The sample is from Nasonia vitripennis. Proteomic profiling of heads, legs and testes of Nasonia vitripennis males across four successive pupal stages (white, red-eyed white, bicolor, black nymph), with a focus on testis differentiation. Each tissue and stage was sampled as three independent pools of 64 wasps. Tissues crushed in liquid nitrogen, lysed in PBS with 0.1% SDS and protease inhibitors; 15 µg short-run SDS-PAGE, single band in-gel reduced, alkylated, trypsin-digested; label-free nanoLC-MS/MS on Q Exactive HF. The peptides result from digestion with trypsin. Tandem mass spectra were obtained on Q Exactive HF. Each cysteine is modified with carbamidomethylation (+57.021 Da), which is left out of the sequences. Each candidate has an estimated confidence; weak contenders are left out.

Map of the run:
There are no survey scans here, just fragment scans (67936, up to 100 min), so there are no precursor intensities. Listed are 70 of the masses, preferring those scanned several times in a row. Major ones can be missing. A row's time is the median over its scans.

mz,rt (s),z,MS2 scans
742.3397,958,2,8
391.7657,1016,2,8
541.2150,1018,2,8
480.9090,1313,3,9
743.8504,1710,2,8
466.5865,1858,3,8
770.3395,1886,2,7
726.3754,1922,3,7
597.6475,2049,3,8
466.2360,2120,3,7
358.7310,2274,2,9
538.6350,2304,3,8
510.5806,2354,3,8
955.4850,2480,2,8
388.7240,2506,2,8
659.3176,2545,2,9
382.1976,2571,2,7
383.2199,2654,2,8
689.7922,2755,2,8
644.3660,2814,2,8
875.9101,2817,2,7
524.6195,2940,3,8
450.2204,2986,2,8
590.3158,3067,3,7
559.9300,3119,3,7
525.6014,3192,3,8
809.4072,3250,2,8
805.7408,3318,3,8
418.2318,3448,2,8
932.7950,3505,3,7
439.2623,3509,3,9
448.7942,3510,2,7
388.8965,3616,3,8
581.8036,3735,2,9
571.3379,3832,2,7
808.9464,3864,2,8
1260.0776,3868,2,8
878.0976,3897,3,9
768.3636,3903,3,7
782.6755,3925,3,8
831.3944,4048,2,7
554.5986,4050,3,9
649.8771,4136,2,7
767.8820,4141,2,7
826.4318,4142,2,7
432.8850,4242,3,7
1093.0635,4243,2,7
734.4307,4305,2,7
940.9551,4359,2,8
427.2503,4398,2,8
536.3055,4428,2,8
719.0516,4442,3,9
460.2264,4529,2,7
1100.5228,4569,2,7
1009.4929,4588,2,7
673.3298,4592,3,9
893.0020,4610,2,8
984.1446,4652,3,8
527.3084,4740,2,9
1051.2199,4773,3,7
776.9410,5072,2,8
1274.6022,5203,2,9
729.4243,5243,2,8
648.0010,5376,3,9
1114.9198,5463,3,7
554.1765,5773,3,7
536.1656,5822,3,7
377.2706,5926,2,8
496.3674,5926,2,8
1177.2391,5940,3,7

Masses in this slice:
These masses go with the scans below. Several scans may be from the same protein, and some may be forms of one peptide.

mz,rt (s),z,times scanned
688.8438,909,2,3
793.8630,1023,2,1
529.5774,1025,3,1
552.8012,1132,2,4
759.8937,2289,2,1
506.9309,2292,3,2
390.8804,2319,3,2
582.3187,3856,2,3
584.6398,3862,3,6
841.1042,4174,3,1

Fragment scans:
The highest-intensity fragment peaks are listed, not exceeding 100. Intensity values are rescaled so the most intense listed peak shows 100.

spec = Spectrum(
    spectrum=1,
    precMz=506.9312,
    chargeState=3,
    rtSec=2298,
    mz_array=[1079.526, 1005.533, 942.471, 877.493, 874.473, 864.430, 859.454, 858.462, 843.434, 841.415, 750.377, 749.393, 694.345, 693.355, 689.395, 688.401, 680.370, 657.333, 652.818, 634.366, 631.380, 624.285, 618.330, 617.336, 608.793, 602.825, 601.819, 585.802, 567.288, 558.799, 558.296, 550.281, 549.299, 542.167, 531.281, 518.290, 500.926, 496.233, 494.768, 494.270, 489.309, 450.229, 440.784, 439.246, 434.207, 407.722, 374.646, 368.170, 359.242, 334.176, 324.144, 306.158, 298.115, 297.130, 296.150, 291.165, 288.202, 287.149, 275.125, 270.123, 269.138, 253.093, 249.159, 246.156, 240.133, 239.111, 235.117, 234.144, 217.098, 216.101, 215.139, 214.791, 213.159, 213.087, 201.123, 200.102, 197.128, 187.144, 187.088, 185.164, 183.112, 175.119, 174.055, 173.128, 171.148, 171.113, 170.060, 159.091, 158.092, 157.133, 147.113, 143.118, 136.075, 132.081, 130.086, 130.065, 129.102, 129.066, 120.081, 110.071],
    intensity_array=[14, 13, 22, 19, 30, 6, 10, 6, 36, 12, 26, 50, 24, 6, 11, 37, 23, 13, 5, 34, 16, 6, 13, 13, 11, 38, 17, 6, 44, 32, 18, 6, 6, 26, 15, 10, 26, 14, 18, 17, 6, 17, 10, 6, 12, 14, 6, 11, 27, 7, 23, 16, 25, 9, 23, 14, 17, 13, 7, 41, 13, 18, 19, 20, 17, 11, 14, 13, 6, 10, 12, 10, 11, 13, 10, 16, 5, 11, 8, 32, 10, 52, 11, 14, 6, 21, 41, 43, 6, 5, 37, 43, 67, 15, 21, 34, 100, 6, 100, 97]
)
Annotated peaks: {"y1 +R": 175.12, "y2 +A": 246.16, "y3 +L": 359.24, "y5 +QF": 634.37, "y6 +D": 749.39, "y7 +K": 877.49, "y7^2": 439.25, "y10^2 +AQQ": 602.83, "y1-NH3": 158.09, "y5-NH3": 617.34, "y8-H2O^2": 494.27, "y8-NH3^2": 494.77, "y9-H2O^2": 558.30, "b2-NH3": 298.12, "b3-H2O": 368.17, "b4-H2O": 496.23, "b5-H2O": 624.29, "b7-H2O^2": 434.21, "a2": 287.15, "precursor-H2O^3": 500.93, "imm. F": 120.08, "imm. W": 159.09}
Likeliest peptide: QWAQQKDQFLAR 99%
Source protein: Troponin T (A0A7M7QA75)

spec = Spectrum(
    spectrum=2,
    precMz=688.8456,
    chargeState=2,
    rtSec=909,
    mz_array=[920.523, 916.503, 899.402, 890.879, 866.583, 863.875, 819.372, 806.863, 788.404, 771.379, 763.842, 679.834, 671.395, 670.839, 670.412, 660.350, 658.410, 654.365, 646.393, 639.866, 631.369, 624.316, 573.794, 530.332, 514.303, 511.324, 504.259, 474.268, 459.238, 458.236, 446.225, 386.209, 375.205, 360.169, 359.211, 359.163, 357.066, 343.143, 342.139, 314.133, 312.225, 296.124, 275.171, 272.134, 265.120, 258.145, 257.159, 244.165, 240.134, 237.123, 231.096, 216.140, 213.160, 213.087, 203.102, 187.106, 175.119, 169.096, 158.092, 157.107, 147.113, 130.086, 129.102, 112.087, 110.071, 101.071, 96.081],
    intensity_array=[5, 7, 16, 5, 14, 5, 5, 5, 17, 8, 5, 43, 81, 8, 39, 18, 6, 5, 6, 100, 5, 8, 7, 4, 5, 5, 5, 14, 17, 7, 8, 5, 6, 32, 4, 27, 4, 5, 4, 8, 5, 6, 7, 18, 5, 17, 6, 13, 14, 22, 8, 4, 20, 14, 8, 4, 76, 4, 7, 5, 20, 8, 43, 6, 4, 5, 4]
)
Annotated peaks: {"y1 +K": 147.11, "y2 +Q": 275.17, "y4 +AQ": 474.27, "y5 +W": 660.35, "y6 +Q": 788.40, "y7 +K": 916.50, "y9^2 +TE": 573.79, "y10^2 +T": 624.32, "b2 +ET": 231.10, "y1-H2O": 129.10, "y1-NH3": 130.09, "y2-H2O": 257.16, "y2-NH3": 258.15, "y3-NH3": 386.21, "y6-NH3": 771.38, "b2-H2O": 213.09, "b3-H2O": 314.13, "a2": 203.10, "precursor-H2O^2": 679.83, "imm. Q": 101.07}
Likeliest peptide: ETTEKQWAQQK 99%
Source protein: Troponin T (A0A7M7QA75)

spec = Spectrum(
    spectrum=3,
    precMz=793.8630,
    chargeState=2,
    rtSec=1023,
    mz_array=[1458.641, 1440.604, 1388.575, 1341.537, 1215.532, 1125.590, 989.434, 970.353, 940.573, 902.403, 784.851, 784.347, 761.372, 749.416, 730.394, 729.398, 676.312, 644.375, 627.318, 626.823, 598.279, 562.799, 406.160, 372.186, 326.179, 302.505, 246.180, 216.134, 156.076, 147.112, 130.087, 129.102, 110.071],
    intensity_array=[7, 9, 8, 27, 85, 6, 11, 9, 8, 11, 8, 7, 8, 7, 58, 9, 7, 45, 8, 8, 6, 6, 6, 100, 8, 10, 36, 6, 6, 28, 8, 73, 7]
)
Annotated peaks: {"y1 +K": 147.11, "y2 +V": 246.18, "y6": 676.31, "y8 +PE": 902.40, "y9 +S": 989.43, "y11 +PE": 1215.53, "b4": 372.19, "b6 +PE": 598.28, "b13": 1341.54, "b14 +V": 1440.60, "y1-H2O": 129.10, "y1-NH3": 130.09, "precursor-H2O^2": 784.85}
Likeliest peptide: KAGDPESPEGEEDVK 99%
Source protein: Troponin T (A0A7M7QA75)

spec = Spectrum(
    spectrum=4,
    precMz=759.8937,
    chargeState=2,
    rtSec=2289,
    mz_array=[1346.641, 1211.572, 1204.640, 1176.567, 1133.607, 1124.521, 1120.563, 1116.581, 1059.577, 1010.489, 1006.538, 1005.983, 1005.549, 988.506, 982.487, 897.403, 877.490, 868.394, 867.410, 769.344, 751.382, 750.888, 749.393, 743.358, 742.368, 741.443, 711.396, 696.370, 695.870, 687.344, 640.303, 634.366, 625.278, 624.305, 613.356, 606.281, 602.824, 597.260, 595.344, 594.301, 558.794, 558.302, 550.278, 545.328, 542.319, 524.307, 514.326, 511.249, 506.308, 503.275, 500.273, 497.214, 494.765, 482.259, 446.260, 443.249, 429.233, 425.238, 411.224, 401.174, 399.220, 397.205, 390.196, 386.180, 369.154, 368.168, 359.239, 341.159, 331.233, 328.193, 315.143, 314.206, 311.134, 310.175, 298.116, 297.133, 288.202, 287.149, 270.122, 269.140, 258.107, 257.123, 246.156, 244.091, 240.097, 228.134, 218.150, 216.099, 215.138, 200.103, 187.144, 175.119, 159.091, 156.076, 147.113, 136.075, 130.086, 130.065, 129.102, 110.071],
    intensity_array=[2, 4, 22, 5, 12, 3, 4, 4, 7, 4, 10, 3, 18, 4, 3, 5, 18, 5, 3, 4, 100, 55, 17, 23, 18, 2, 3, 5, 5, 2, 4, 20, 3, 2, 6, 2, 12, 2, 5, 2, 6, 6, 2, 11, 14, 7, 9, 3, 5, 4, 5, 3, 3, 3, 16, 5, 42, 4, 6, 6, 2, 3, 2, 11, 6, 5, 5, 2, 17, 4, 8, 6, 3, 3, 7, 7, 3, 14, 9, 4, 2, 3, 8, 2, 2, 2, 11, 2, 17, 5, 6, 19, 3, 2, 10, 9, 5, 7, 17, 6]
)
Same neutral mass as scan 1, in a different charge state and at about the same time. Shared peaks include scan 1's y1, y2, y3, y5, y6, y7 and y10^2.
Annotated peaks: {"y1 +R": 175.12, "y2 +A": 246.16, "y3 +L": 359.24, "y4 +F": 506.31, "y5 +Q": 634.37, "y6 +D": 749.39, "y7 +K": 877.49, "y8 +Q": 1005.55, "y8^2": 503.28, "y9 +Q": 1133.61, "y10 +A": 1204.64, "y10^2": 602.82, "y11^2 +W": 695.87, "b2 +QW": 315.14, "b3 +A": 386.18, "y8-NH3^2": 494.77, "y9-NH3": 1116.58, "y9-H2O^2": 558.30, "y9-NH3^2": 558.79, "y11-NH3^2": 687.34, "b2-H2O": 297.13, "b2-NH3": 298.12, "b3-H2O": 368.17, "b3-NH3": 369.15, "b4-NH3": 497.21, "b5-NH3": 625.28, "b7-H2O": 867.41, "b7-NH3": 868.39, "a2": 287.15, "precursor-H2O^2": 750.89, "precursor-NH3^2": 751.38, "AQ internal": 200.10, "DQ-CO internal": 216.10, "DQ internal": 244.09, "QQ internal": 257.12, "imm. W": 159.09, "y11^2 isotope": 696.37}
Likeliest peptide: QWAQQKDQFLAR 99%
Source protein: Troponin T (A0A7M7QA75)

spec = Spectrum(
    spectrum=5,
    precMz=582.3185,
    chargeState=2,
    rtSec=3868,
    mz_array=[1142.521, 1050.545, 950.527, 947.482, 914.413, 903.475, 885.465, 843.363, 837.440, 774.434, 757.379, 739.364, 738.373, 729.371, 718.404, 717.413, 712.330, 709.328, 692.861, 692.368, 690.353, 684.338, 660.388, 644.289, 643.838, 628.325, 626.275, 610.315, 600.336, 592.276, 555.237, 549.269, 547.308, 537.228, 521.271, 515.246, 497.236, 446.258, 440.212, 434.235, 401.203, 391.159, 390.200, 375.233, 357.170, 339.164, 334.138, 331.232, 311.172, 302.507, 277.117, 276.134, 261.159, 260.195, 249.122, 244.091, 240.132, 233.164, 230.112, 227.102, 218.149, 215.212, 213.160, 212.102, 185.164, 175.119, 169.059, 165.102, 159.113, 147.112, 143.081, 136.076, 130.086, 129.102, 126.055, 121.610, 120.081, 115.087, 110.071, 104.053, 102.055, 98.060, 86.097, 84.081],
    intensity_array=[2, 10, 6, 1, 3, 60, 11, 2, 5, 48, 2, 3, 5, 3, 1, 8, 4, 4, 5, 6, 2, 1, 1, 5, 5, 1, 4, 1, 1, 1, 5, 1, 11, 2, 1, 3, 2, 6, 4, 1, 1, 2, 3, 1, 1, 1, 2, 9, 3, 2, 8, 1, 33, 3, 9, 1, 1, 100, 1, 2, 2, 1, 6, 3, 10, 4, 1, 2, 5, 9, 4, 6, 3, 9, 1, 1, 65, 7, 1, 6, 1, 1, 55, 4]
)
Annotated peaks: {"y1 +K": 147.11, "y2 +I": 260.20, "y3 +A": 331.23, "y4 +D": 446.26, "y5 +T": 547.31, "y6 +L": 660.39, "y7 +G": 717.41, "y8 +G": 774.43, "y9 +E": 903.48, "y10 +F": 1050.55, "b2 +LF": 261.16, "b3 +E": 390.20, "y1-H2O": 129.10, "y1-NH3": 130.09, "y9-H2O": 885.47, "a2": 233.16, "EGG internal": 244.09, "FE-CO internal": 249.12, "FE internal": 277.12, "FEG internal": 334.14, "FEGG internal": 391.16, "LTDA internal": 401.20, "imm. K-NH3": 84.08, "imm. L/I": 86.10, "imm. E": 102.06, "imm. F": 120.08}
Likeliest peptide: LFEGGLTDAIK 99%
Source protein: Troponin T (A0A7M7QA75)

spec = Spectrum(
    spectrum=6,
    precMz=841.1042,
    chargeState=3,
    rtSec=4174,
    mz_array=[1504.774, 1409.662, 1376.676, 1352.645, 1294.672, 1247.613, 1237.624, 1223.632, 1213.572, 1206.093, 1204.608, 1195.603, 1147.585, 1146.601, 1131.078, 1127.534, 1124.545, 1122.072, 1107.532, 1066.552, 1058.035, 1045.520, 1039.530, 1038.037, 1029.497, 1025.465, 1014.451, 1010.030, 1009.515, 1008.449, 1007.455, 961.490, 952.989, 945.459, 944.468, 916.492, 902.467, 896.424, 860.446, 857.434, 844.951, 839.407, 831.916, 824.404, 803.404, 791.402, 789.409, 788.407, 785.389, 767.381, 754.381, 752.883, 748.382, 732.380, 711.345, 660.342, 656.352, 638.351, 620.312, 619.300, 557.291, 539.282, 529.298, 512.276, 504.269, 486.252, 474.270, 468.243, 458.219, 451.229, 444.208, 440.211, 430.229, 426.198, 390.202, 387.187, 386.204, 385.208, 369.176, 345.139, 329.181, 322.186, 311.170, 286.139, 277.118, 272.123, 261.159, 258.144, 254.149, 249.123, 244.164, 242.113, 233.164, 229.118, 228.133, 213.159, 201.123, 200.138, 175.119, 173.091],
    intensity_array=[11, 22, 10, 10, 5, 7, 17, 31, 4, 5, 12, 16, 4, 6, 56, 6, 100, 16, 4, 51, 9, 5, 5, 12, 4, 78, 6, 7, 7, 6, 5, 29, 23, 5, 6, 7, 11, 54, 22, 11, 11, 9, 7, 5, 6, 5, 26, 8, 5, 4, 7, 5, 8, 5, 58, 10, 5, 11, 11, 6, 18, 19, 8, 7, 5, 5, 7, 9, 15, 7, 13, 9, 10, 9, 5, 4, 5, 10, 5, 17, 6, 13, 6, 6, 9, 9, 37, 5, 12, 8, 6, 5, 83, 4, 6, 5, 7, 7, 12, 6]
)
Relative to scan 2, this peptide measures about 1144.61 Da heavier. Shared peaks include that scan's y4, y5, y6 and y7.
Annotated peaks: {"y4": 474.27, "y5 +W": 660.34, "y6 +Q": 788.41, "y7 +K": 916.49, "y9 +TE": 1146.60, "y10 +T": 1247.61, "y11 +E": 1376.68, "y12 +K": 1504.77, "y12^2": 752.88, "y14^2 +AI": 844.95, "y15^2 +D": 902.47, "y16^2 +T": 952.99, "y17^2 +L": 1009.52, "y18^2 +G": 1038.04, "y19^2 +G": 1066.55, "y20^2 +E": 1131.08, "y20^3": 754.38, "y21^2 +F": 1204.61, "b2 +LF": 261.16, "b3 +E": 390.20, "b15^2": 803.40, "y2-NH3": 258.14, "y3-NH3": 386.20, "y16-NH3^2": 944.47, "y19-NH3^2": 1058.04, "y20-H2O^2": 1122.07, "y21-H2O^2": 1195.60, "a2": 233.16, "GGL internal": 228.13, "GGLT internal": 329.18, "GLTD internal": 387.19}
Likeliest peptide: LFEGGLTDAIKETTEKQWAQQK 99%
Source protein: Troponin T (A0A7M7QA75)
Probable co-eluting peptide: ASADIVYTAGIDDTLR, charge 2, m/z 840.93; its peaks: y1 175.12, b4 345.14, b6 557.29, y5 619.30, y7 789.41, y8 860.45, y9 961.49, y11 1223.63

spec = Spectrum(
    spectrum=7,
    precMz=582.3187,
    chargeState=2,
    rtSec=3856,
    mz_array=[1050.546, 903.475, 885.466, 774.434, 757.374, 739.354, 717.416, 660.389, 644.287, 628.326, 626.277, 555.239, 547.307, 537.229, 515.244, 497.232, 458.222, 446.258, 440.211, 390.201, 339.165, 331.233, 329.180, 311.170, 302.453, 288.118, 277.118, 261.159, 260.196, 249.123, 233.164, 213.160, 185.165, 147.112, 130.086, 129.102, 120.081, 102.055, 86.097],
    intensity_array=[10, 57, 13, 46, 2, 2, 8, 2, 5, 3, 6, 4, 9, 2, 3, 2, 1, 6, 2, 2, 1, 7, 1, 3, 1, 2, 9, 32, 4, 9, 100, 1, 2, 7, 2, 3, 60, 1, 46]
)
Same precursor as scan 5 and at about the same time. Shared peaks include scan 5's y3, y4, y5, y6, y7, y8, y9 and y10.
Annotated peaks: {"y1 +K": 147.11, "y2 +I": 260.20, "y3 +A": 331.23, "y4 +D": 446.26, "y5 +T": 547.31, "y6 +L": 660.39, "y7 +G": 717.42, "y8 +G": 774.43, "y9 +E": 903.48, "y10 +F": 1050.55, "b2 +LF": 261.16, "b3 +E": 390.20, "y1-H2O": 129.10, "y1-NH3": 130.09, "y9-H2O": 885.47, "a2": 233.16, "FE-CO internal": 249.12, "FE internal": 277.12, "TDA internal": 288.12, "GGLT internal": 329.18, "imm. L/I": 86.10, "imm. E": 102.06, "imm. F": 120.08}
Likeliest peptide: LFEGGLTDAIK 99%
Source protein: Troponin T (A0A7M7QA75)

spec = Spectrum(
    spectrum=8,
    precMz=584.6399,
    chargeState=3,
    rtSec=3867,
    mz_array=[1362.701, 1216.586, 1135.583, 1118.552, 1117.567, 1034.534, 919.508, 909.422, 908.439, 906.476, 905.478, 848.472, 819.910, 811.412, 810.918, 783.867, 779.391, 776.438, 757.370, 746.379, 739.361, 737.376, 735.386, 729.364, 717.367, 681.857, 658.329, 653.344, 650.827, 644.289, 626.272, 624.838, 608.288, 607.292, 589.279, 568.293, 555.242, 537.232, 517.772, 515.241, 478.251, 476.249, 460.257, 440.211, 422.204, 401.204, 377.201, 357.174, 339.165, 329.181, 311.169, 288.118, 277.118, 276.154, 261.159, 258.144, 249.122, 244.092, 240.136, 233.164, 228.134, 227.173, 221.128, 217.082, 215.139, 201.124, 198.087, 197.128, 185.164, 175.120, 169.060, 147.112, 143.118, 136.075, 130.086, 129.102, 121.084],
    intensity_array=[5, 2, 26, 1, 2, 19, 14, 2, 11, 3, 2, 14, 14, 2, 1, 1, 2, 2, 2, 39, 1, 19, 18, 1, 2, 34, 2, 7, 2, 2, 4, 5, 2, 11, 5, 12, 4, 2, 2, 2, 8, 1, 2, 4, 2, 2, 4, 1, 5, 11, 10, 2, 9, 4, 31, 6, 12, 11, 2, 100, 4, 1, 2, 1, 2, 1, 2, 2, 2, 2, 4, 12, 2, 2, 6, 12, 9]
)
Against scan 7, the neutral mass is about 588.28 Da heavier. Recurring here: that scan's b2 and y1. Moved by the same mass: scan 7's y2 to 848.47 (y7 here), y3 to 919.51 (y8 here), y4 to 1034.53 (y9 here), y5 to 1135.58 (y10 here), y8 to 1362.70 (y13 here).
Annotated peaks: {"y1 +K": 147.11, "y2 +E": 276.15, "y3 +T": 377.20, "y4 +T": 478.25, "y5 +E": 607.29, "y6 +K": 735.39, "y7 +I": 848.47, "y8 +A": 919.51, "y8^2": 460.26, "y9 +D": 1034.53, "y9^2": 517.77, "y10 +T": 1135.58, "y10^2": 568.29, "y11^2 +L": 624.84, "y12^2 +G": 653.34, "y13 +G": 1362.70, "y13^2": 681.86, "y14^2 +E": 746.38, "y15^2 +F": 819.91, "b2 +LF": 261.16, "y1-H2O": 129.10, "y1-NH3": 130.09, "y2-H2O": 258.14, "y5-H2O": 589.28, "y6-H2O": 717.37, "y10-H2O": 1117.57, "y10-NH3": 1118.55, "y14-H2O^2": 737.38, "a2": 233.16, "LT-H2O internal": 197.13, "LT internal": 215.14, "TD internal": 217.08, "GGL internal": 228.13, "EGG internal": 244.09, "FE-CO internal": 249.12, "FE internal": 277.12, "TDA internal": 288.12, "GGLT internal": 329.18, "EGGL internal": 357.17, "LTDA internal": 401.20}
Likeliest peptide: LFEGGLTDAIKETTEK 99%
Source protein: Troponin T (A0A7M7QA75)

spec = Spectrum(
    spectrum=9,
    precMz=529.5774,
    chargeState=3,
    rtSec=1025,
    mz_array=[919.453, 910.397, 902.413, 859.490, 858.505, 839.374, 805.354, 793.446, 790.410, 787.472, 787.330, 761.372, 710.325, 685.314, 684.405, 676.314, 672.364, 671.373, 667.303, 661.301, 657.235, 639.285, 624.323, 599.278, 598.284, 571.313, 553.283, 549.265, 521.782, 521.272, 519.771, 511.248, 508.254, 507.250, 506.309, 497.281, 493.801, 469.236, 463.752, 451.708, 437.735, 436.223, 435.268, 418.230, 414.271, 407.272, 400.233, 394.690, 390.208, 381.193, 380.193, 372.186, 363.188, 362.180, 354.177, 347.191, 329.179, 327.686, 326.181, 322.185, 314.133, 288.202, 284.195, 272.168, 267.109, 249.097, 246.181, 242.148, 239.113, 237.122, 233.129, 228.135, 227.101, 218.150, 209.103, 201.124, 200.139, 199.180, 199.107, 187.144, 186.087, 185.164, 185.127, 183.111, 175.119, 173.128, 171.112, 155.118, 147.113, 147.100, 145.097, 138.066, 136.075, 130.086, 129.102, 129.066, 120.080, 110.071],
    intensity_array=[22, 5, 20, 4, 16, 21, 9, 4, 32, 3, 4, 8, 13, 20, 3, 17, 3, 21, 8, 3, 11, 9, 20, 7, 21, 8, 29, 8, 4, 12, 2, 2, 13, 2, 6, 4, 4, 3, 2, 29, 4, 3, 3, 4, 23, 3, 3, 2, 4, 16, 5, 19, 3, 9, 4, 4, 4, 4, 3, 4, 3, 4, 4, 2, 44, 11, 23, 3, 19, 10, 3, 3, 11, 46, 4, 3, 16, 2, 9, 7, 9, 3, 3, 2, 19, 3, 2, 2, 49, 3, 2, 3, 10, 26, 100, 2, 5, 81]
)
The same neutral mass as scan 3, in a different charge state and at about the same time. The peaks in common include that scan's b4, b6, y1, y2, y6 and y8.
Annotated peaks: {"y1 +K": 147.11, "y2 +V": 246.18, "y6": 676.31, "y7 +E": 805.35, "y8 +P": 902.41, "y8^2": 451.71, "b2 +KA": 200.14, "b4 +GD": 372.19, "b5 +P": 469.24, "b6 +E": 598.28, "b7 +S": 685.31, "y1-H2O": 129.10, "y1-NH3": 130.09, "b2-NH3": 183.11, "b3-H2O^2": 120.08, "b4-H2O": 354.18, "b7-H2O": 667.30, "PES internal": 314.13, "PEGEED internal": 657.24}
Likeliest peptide: KAGDPESPEGEEDVK 99%
Source protein: Troponin T (A0A7M7QA75)
Probable co-eluting peptide: HELQMAEAK, charge 2, m/z 528.76; its peaks: y2 218.15, b2 267.11, y3 347.19, b3 380.19, y4 418.23, b4 508.25, y5 549.27, b6 710.33, y7 790.41, b7 839.37, y8 919.45

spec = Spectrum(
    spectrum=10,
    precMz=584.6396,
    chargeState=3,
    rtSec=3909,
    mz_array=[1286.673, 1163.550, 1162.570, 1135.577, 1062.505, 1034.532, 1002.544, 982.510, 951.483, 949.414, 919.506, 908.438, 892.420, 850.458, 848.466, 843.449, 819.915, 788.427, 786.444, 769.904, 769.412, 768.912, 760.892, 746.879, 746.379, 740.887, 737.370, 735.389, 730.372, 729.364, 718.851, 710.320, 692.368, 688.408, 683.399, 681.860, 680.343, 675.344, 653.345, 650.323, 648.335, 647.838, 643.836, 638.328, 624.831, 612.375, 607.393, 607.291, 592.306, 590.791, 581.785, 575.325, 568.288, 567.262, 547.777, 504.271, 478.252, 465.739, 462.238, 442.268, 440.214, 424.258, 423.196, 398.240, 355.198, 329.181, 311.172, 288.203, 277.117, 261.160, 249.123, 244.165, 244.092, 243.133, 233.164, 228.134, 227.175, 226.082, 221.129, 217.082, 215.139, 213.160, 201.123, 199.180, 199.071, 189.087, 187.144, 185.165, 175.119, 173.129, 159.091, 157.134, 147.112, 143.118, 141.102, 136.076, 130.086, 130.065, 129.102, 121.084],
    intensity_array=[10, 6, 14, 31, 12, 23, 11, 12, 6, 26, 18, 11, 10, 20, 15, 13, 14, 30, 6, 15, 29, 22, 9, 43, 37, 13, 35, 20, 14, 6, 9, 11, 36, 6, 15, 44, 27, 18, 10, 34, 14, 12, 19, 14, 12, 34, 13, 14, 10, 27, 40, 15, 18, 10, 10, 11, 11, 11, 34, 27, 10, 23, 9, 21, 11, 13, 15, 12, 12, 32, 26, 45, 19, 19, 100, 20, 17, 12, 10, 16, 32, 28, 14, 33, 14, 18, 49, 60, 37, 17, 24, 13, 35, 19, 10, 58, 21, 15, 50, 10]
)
The same precursor as scan 8. Shared peaks include scan 8's y9, y10, y10^2, y11^2, y12^2, y13^2, y14^2 and y15^2.
Annotated peaks: {"y1 +K": 147.11, "y4 +TTE": 478.25, "y5 +E": 607.29, "y6 +K": 735.39, "y7 +I": 848.47, "y8 +A": 919.51, "y9 +D": 1034.53, "y10 +T": 1135.58, "y10^2": 568.29, "y11^2 +L": 624.83, "y12^2 +G": 653.35, "y13^2 +G": 681.86, "y14^2 +E": 746.38, "y15^2 +F": 819.92, "b2 +LF": 261.16, "y1-H2O": 129.10, "y1-NH3": 130.09, "y14-H2O^2": 737.37, "b14-NH3^2": 730.37, "a2": 233.16, "EGG-H2O internal": 226.08, "GGL internal": 228.13, "EGG internal": 244.09, "GGLT internal": 329.18, "AIKE internal": 442.27, "y14^2 isotope": 746.88}
Likeliest peptide: LFEGGLTDAIKETTEK 99%
Source protein: Troponin T (A0A7M7QA75)

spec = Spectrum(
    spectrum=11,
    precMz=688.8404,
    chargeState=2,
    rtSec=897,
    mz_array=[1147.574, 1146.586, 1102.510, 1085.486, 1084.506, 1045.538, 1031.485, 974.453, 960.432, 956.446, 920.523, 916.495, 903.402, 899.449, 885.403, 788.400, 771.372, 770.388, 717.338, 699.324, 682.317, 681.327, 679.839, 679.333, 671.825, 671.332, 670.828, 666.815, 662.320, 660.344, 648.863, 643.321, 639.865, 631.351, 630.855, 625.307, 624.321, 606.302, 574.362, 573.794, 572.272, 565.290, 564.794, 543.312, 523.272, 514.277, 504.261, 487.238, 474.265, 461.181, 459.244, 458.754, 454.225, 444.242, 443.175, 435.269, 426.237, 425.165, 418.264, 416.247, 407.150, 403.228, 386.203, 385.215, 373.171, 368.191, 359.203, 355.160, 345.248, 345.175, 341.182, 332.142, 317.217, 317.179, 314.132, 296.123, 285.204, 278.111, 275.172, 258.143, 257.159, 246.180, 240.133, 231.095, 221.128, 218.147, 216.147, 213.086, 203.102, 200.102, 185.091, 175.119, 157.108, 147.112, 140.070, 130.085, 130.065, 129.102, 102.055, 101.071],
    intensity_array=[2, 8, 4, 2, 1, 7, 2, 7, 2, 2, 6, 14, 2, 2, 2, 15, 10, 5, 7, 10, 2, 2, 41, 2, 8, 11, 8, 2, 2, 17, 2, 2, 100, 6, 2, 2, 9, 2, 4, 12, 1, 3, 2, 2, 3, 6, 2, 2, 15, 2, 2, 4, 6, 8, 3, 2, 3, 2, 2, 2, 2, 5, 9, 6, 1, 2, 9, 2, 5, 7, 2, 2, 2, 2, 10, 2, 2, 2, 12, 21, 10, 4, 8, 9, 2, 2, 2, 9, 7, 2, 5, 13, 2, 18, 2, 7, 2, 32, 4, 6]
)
Same precursor as scan 2 and at about the same time. The peaks in common include scan 2's y1, y2, y4, y5, y6, y7, y9^2 and y10^2.
Annotated peaks: {"y1 +K": 147.11, "y2 +Q": 275.17, "y3 +Q": 403.23, "y4 +A": 474.27, "y5 +W": 660.34, "y6 +Q": 788.40, "y7 +K": 916.50, "y7^2": 458.75, "y8 +E": 1045.54, "y8^2": 523.27, "y9 +T": 1146.59, "y9^2": 573.79, "y10^2 +T": 624.32, "b2 +ET": 231.10, "b3 +T": 332.14, "b4 +E": 461.18, "b6 +KQ": 717.34, "b8 +WA": 974.45, "b9 +Q": 1102.51, "y1-H2O": 129.10, "y1-NH3": 130.09, "y2-H2O": 257.16, "y2-NH3": 258.14, "y3-H2O": 385.22, "y3-NH3": 386.20, "y5-NH3": 643.32, "y6-NH3": 771.37, "y9-H2O^2": 564.79, "b2-H2O": 213.09, "b3-H2O": 314.13, "b4-H2O": 443.18, "b6-H2O": 699.32, "b7-H2O": 885.40, "b8-H2O": 956.45, "b9-H2O": 1084.51, "b9-NH3": 1085.49, "a1": 102.06, "a2": 203.10, "precursor-H2O^2": 679.84, "AQ internal": 200.10, "KQWA internal": 514.28, "imm. Q": 101.07}
Likeliest peptide: ETTEKQWAQQK 90%
Source protein: Troponin T (A0A7M7QA75)

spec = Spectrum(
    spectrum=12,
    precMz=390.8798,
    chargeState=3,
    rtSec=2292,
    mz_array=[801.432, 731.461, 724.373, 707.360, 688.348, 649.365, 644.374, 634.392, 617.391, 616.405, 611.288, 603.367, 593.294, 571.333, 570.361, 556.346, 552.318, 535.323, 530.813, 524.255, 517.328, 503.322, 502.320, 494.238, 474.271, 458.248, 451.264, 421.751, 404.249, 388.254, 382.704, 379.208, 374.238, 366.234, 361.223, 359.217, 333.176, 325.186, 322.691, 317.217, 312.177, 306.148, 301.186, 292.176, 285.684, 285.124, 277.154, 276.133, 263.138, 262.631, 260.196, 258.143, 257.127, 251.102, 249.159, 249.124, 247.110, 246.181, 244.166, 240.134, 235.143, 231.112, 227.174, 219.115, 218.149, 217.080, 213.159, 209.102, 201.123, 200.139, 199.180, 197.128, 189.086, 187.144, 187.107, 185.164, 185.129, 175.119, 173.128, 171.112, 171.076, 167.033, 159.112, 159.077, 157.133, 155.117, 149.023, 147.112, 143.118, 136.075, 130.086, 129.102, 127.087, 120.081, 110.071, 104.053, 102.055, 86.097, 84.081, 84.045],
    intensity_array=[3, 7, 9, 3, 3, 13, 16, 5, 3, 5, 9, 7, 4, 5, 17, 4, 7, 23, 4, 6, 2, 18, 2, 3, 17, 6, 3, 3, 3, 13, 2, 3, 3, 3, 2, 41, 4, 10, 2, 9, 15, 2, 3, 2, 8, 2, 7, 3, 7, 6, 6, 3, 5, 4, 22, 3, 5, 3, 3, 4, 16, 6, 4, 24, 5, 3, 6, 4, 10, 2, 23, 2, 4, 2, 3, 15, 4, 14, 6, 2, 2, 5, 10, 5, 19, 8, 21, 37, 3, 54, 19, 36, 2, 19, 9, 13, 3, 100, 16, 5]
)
Annotated peaks: {"y1 +R": 175.12, "y2 +H": 312.18, "y4 +PD": 524.26, "y4^2": 262.63, "y5 +S": 611.29, "y5^2": 306.15, "y6 +I": 724.37, "b2 +AL": 185.13, "a2": 157.13, "imm. L/I": 86.10, "imm. H": 110.07, "imm. Y": 136.08}
Likeliest peptide: ALYVISPDHR 98%
Source protein: 1-Cys peroxiredoxin (100116838, A0A7M7GD39)
Probable co-eluting peptide: M[Oxidation]VFAGLK, charge 2, m/z 391.22; its peaks: y1 147.11, b2 247.11, y2 260.20, y3 317.22, y4 388.25, y5 535.32, y6 634.39

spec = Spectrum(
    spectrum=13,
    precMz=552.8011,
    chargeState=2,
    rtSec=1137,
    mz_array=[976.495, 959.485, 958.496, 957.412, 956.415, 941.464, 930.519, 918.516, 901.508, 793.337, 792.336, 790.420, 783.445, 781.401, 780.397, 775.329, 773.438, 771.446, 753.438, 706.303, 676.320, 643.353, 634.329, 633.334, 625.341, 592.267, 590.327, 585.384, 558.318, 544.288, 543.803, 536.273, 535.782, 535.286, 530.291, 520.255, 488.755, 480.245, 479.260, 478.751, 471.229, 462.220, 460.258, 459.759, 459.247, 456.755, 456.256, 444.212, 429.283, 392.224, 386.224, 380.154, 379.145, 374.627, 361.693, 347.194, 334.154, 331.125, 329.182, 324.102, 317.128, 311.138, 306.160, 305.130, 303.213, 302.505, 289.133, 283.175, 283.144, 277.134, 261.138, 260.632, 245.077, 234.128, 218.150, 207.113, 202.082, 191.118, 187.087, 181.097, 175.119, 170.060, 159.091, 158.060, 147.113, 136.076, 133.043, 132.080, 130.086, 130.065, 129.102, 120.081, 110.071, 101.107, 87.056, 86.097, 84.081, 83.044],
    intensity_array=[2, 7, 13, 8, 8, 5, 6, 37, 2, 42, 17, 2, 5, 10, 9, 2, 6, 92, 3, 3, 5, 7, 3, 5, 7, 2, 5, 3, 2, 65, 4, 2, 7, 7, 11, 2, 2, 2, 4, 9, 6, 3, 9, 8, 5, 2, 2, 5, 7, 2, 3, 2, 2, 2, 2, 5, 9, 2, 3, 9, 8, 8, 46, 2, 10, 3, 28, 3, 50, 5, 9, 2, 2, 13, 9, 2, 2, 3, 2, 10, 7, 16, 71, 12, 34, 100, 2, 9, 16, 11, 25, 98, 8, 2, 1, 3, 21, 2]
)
Annotated peaks: {"y1 +K": 147.11, "y4 +PGK": 429.28, "y5 +R": 585.38, "y7 +GE": 771.45, "y7^2": 386.22, "y8 +F": 918.52, "y8^2": 459.76, "b2 +WF": 334.15, "b5 +GER": 676.32, "b8 +PGK": 958.50, "y1-H2O": 129.10, "y1-NH3": 130.09, "y7-H2O": 753.44, "b8-NH3": 941.46, "b8-NH3^2": 471.23, "a2": 306.16, "precursor-NH3^2": 544.29, "PGK internal": 283.18, "imm. K-NH3": 84.08, "imm. K": 101.11, "imm. F": 120.08, "imm. W": 159.09, "y8^2 isotope": 460.26}
Likeliest peptide: WFGERPGKK 99%
Source protein: Troponin T (A0A7M7QA75)

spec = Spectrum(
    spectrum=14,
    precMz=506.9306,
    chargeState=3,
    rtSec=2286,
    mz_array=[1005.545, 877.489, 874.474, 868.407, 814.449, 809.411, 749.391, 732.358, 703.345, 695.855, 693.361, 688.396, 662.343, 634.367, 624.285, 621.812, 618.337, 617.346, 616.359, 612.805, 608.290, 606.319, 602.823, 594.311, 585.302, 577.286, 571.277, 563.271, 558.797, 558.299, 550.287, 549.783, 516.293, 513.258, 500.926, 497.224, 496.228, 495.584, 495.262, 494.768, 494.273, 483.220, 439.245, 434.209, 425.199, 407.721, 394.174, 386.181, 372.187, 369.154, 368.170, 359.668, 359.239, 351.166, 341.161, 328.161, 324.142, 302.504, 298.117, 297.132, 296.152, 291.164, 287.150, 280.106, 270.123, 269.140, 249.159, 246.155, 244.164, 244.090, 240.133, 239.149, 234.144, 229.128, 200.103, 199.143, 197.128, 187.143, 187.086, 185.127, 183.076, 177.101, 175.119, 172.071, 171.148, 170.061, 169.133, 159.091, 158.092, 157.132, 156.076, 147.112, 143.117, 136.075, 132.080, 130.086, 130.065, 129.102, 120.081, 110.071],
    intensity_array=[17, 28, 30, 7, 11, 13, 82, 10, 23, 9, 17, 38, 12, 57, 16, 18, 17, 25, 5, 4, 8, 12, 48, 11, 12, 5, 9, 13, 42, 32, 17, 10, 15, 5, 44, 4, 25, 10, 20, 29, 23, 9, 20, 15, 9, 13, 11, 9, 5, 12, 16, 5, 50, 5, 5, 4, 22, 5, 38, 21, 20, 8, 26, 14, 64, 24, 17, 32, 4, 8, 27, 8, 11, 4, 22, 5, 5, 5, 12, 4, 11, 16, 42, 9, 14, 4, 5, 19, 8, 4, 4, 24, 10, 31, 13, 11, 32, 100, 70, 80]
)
Same precursor as scan 1 and at about the same time. Recurring here: scan 1's y1, y2, y3, y5, y6, y7, y7^2 and y10^2.
Annotated peaks: {"y1 +R": 175.12, "y2 +A": 246.16, "y3 +L": 359.24, "y5 +QF": 634.37, "y6 +D": 749.39, "y7 +K": 877.49, "y7^2": 439.25, "y8 +Q": 1005.55, "y10^2 +AQ": 602.82, "b3 +QWA": 386.18, "y1-NH3": 158.09, "y2-NH3": 229.13, "y8-H2O^2": 494.27, "y8-NH3^2": 494.77, "y9-H2O^2": 558.30, "y9-NH3^2": 558.80, "y10-NH3^2": 594.31, "b2-H2O": 297.13, "b2-NH3": 298.12, "b3-H2O": 368.17, "b3-NH3": 369.15, "b4-H2O": 496.23, "b5-H2O": 624.29, "b7-H2O^2": 434.21, "a2": 287.15, "precursor-H2O^3": 500.93, "LA-CO internal": 157.13, "LA internal": 185.13, "AQ internal": 200.10, "DQ internal": 244.09, "AQQ internal": 328.16, "QKD internal": 372.19, "imm. F": 120.08, "imm. W": 159.09}
Likeliest peptide: QWAQQKDQFLAR 99%
Source protein: Troponin T (A0A7M7QA75)
Probable co-eluting peptide: HWGGGLLGSK, charge 2, m/z 506.27; its peaks: y1 147.11, y2 234.14, y3 291.16, b2 324.14, b6 608.29, y8 688.40, y9 874.47

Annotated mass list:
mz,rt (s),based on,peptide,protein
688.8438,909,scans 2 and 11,ETTEKQWAQQK,Troponin T (A0A7M7QA75)
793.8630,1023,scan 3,KAGDPESPEGEEDVK,Troponin T (A0A7M7QA75)
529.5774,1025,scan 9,KAGDPESPEGEEDVK,Troponin T (A0A7M7QA75)
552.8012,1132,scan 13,WFGERPGKK,Troponin T (A0A7M7QA75)
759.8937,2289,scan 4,QWAQQKDQFLAR,Troponin T (A0A7M7QA75)
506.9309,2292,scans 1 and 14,QWAQQKDQFLAR,Troponin T (A0A7M7QA75)
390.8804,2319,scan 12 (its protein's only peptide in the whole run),ALYVISPDHR,1-Cys peroxiredoxin (A0A7M7GD39) (rests on one peptide)
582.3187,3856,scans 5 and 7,LFEGGLTDAIK,Troponin T (A0A7M7QA75)
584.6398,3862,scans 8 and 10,LFEGGLTDAIKETTEK,Troponin T (A0A7M7QA75)
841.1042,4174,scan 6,LFEGGLTDAIKETTEKQWAQQK,Troponin T (A0A7M7QA75)

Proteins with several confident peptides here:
- Scans 1, 2, 3, 4, 5, 6, 7, 8, 9, 10, 11, 13 and 14: 7 peptides of Troponin T (A0A7M7QA75). These scans cover residues 319-346 and 354-376 of its 435 residues.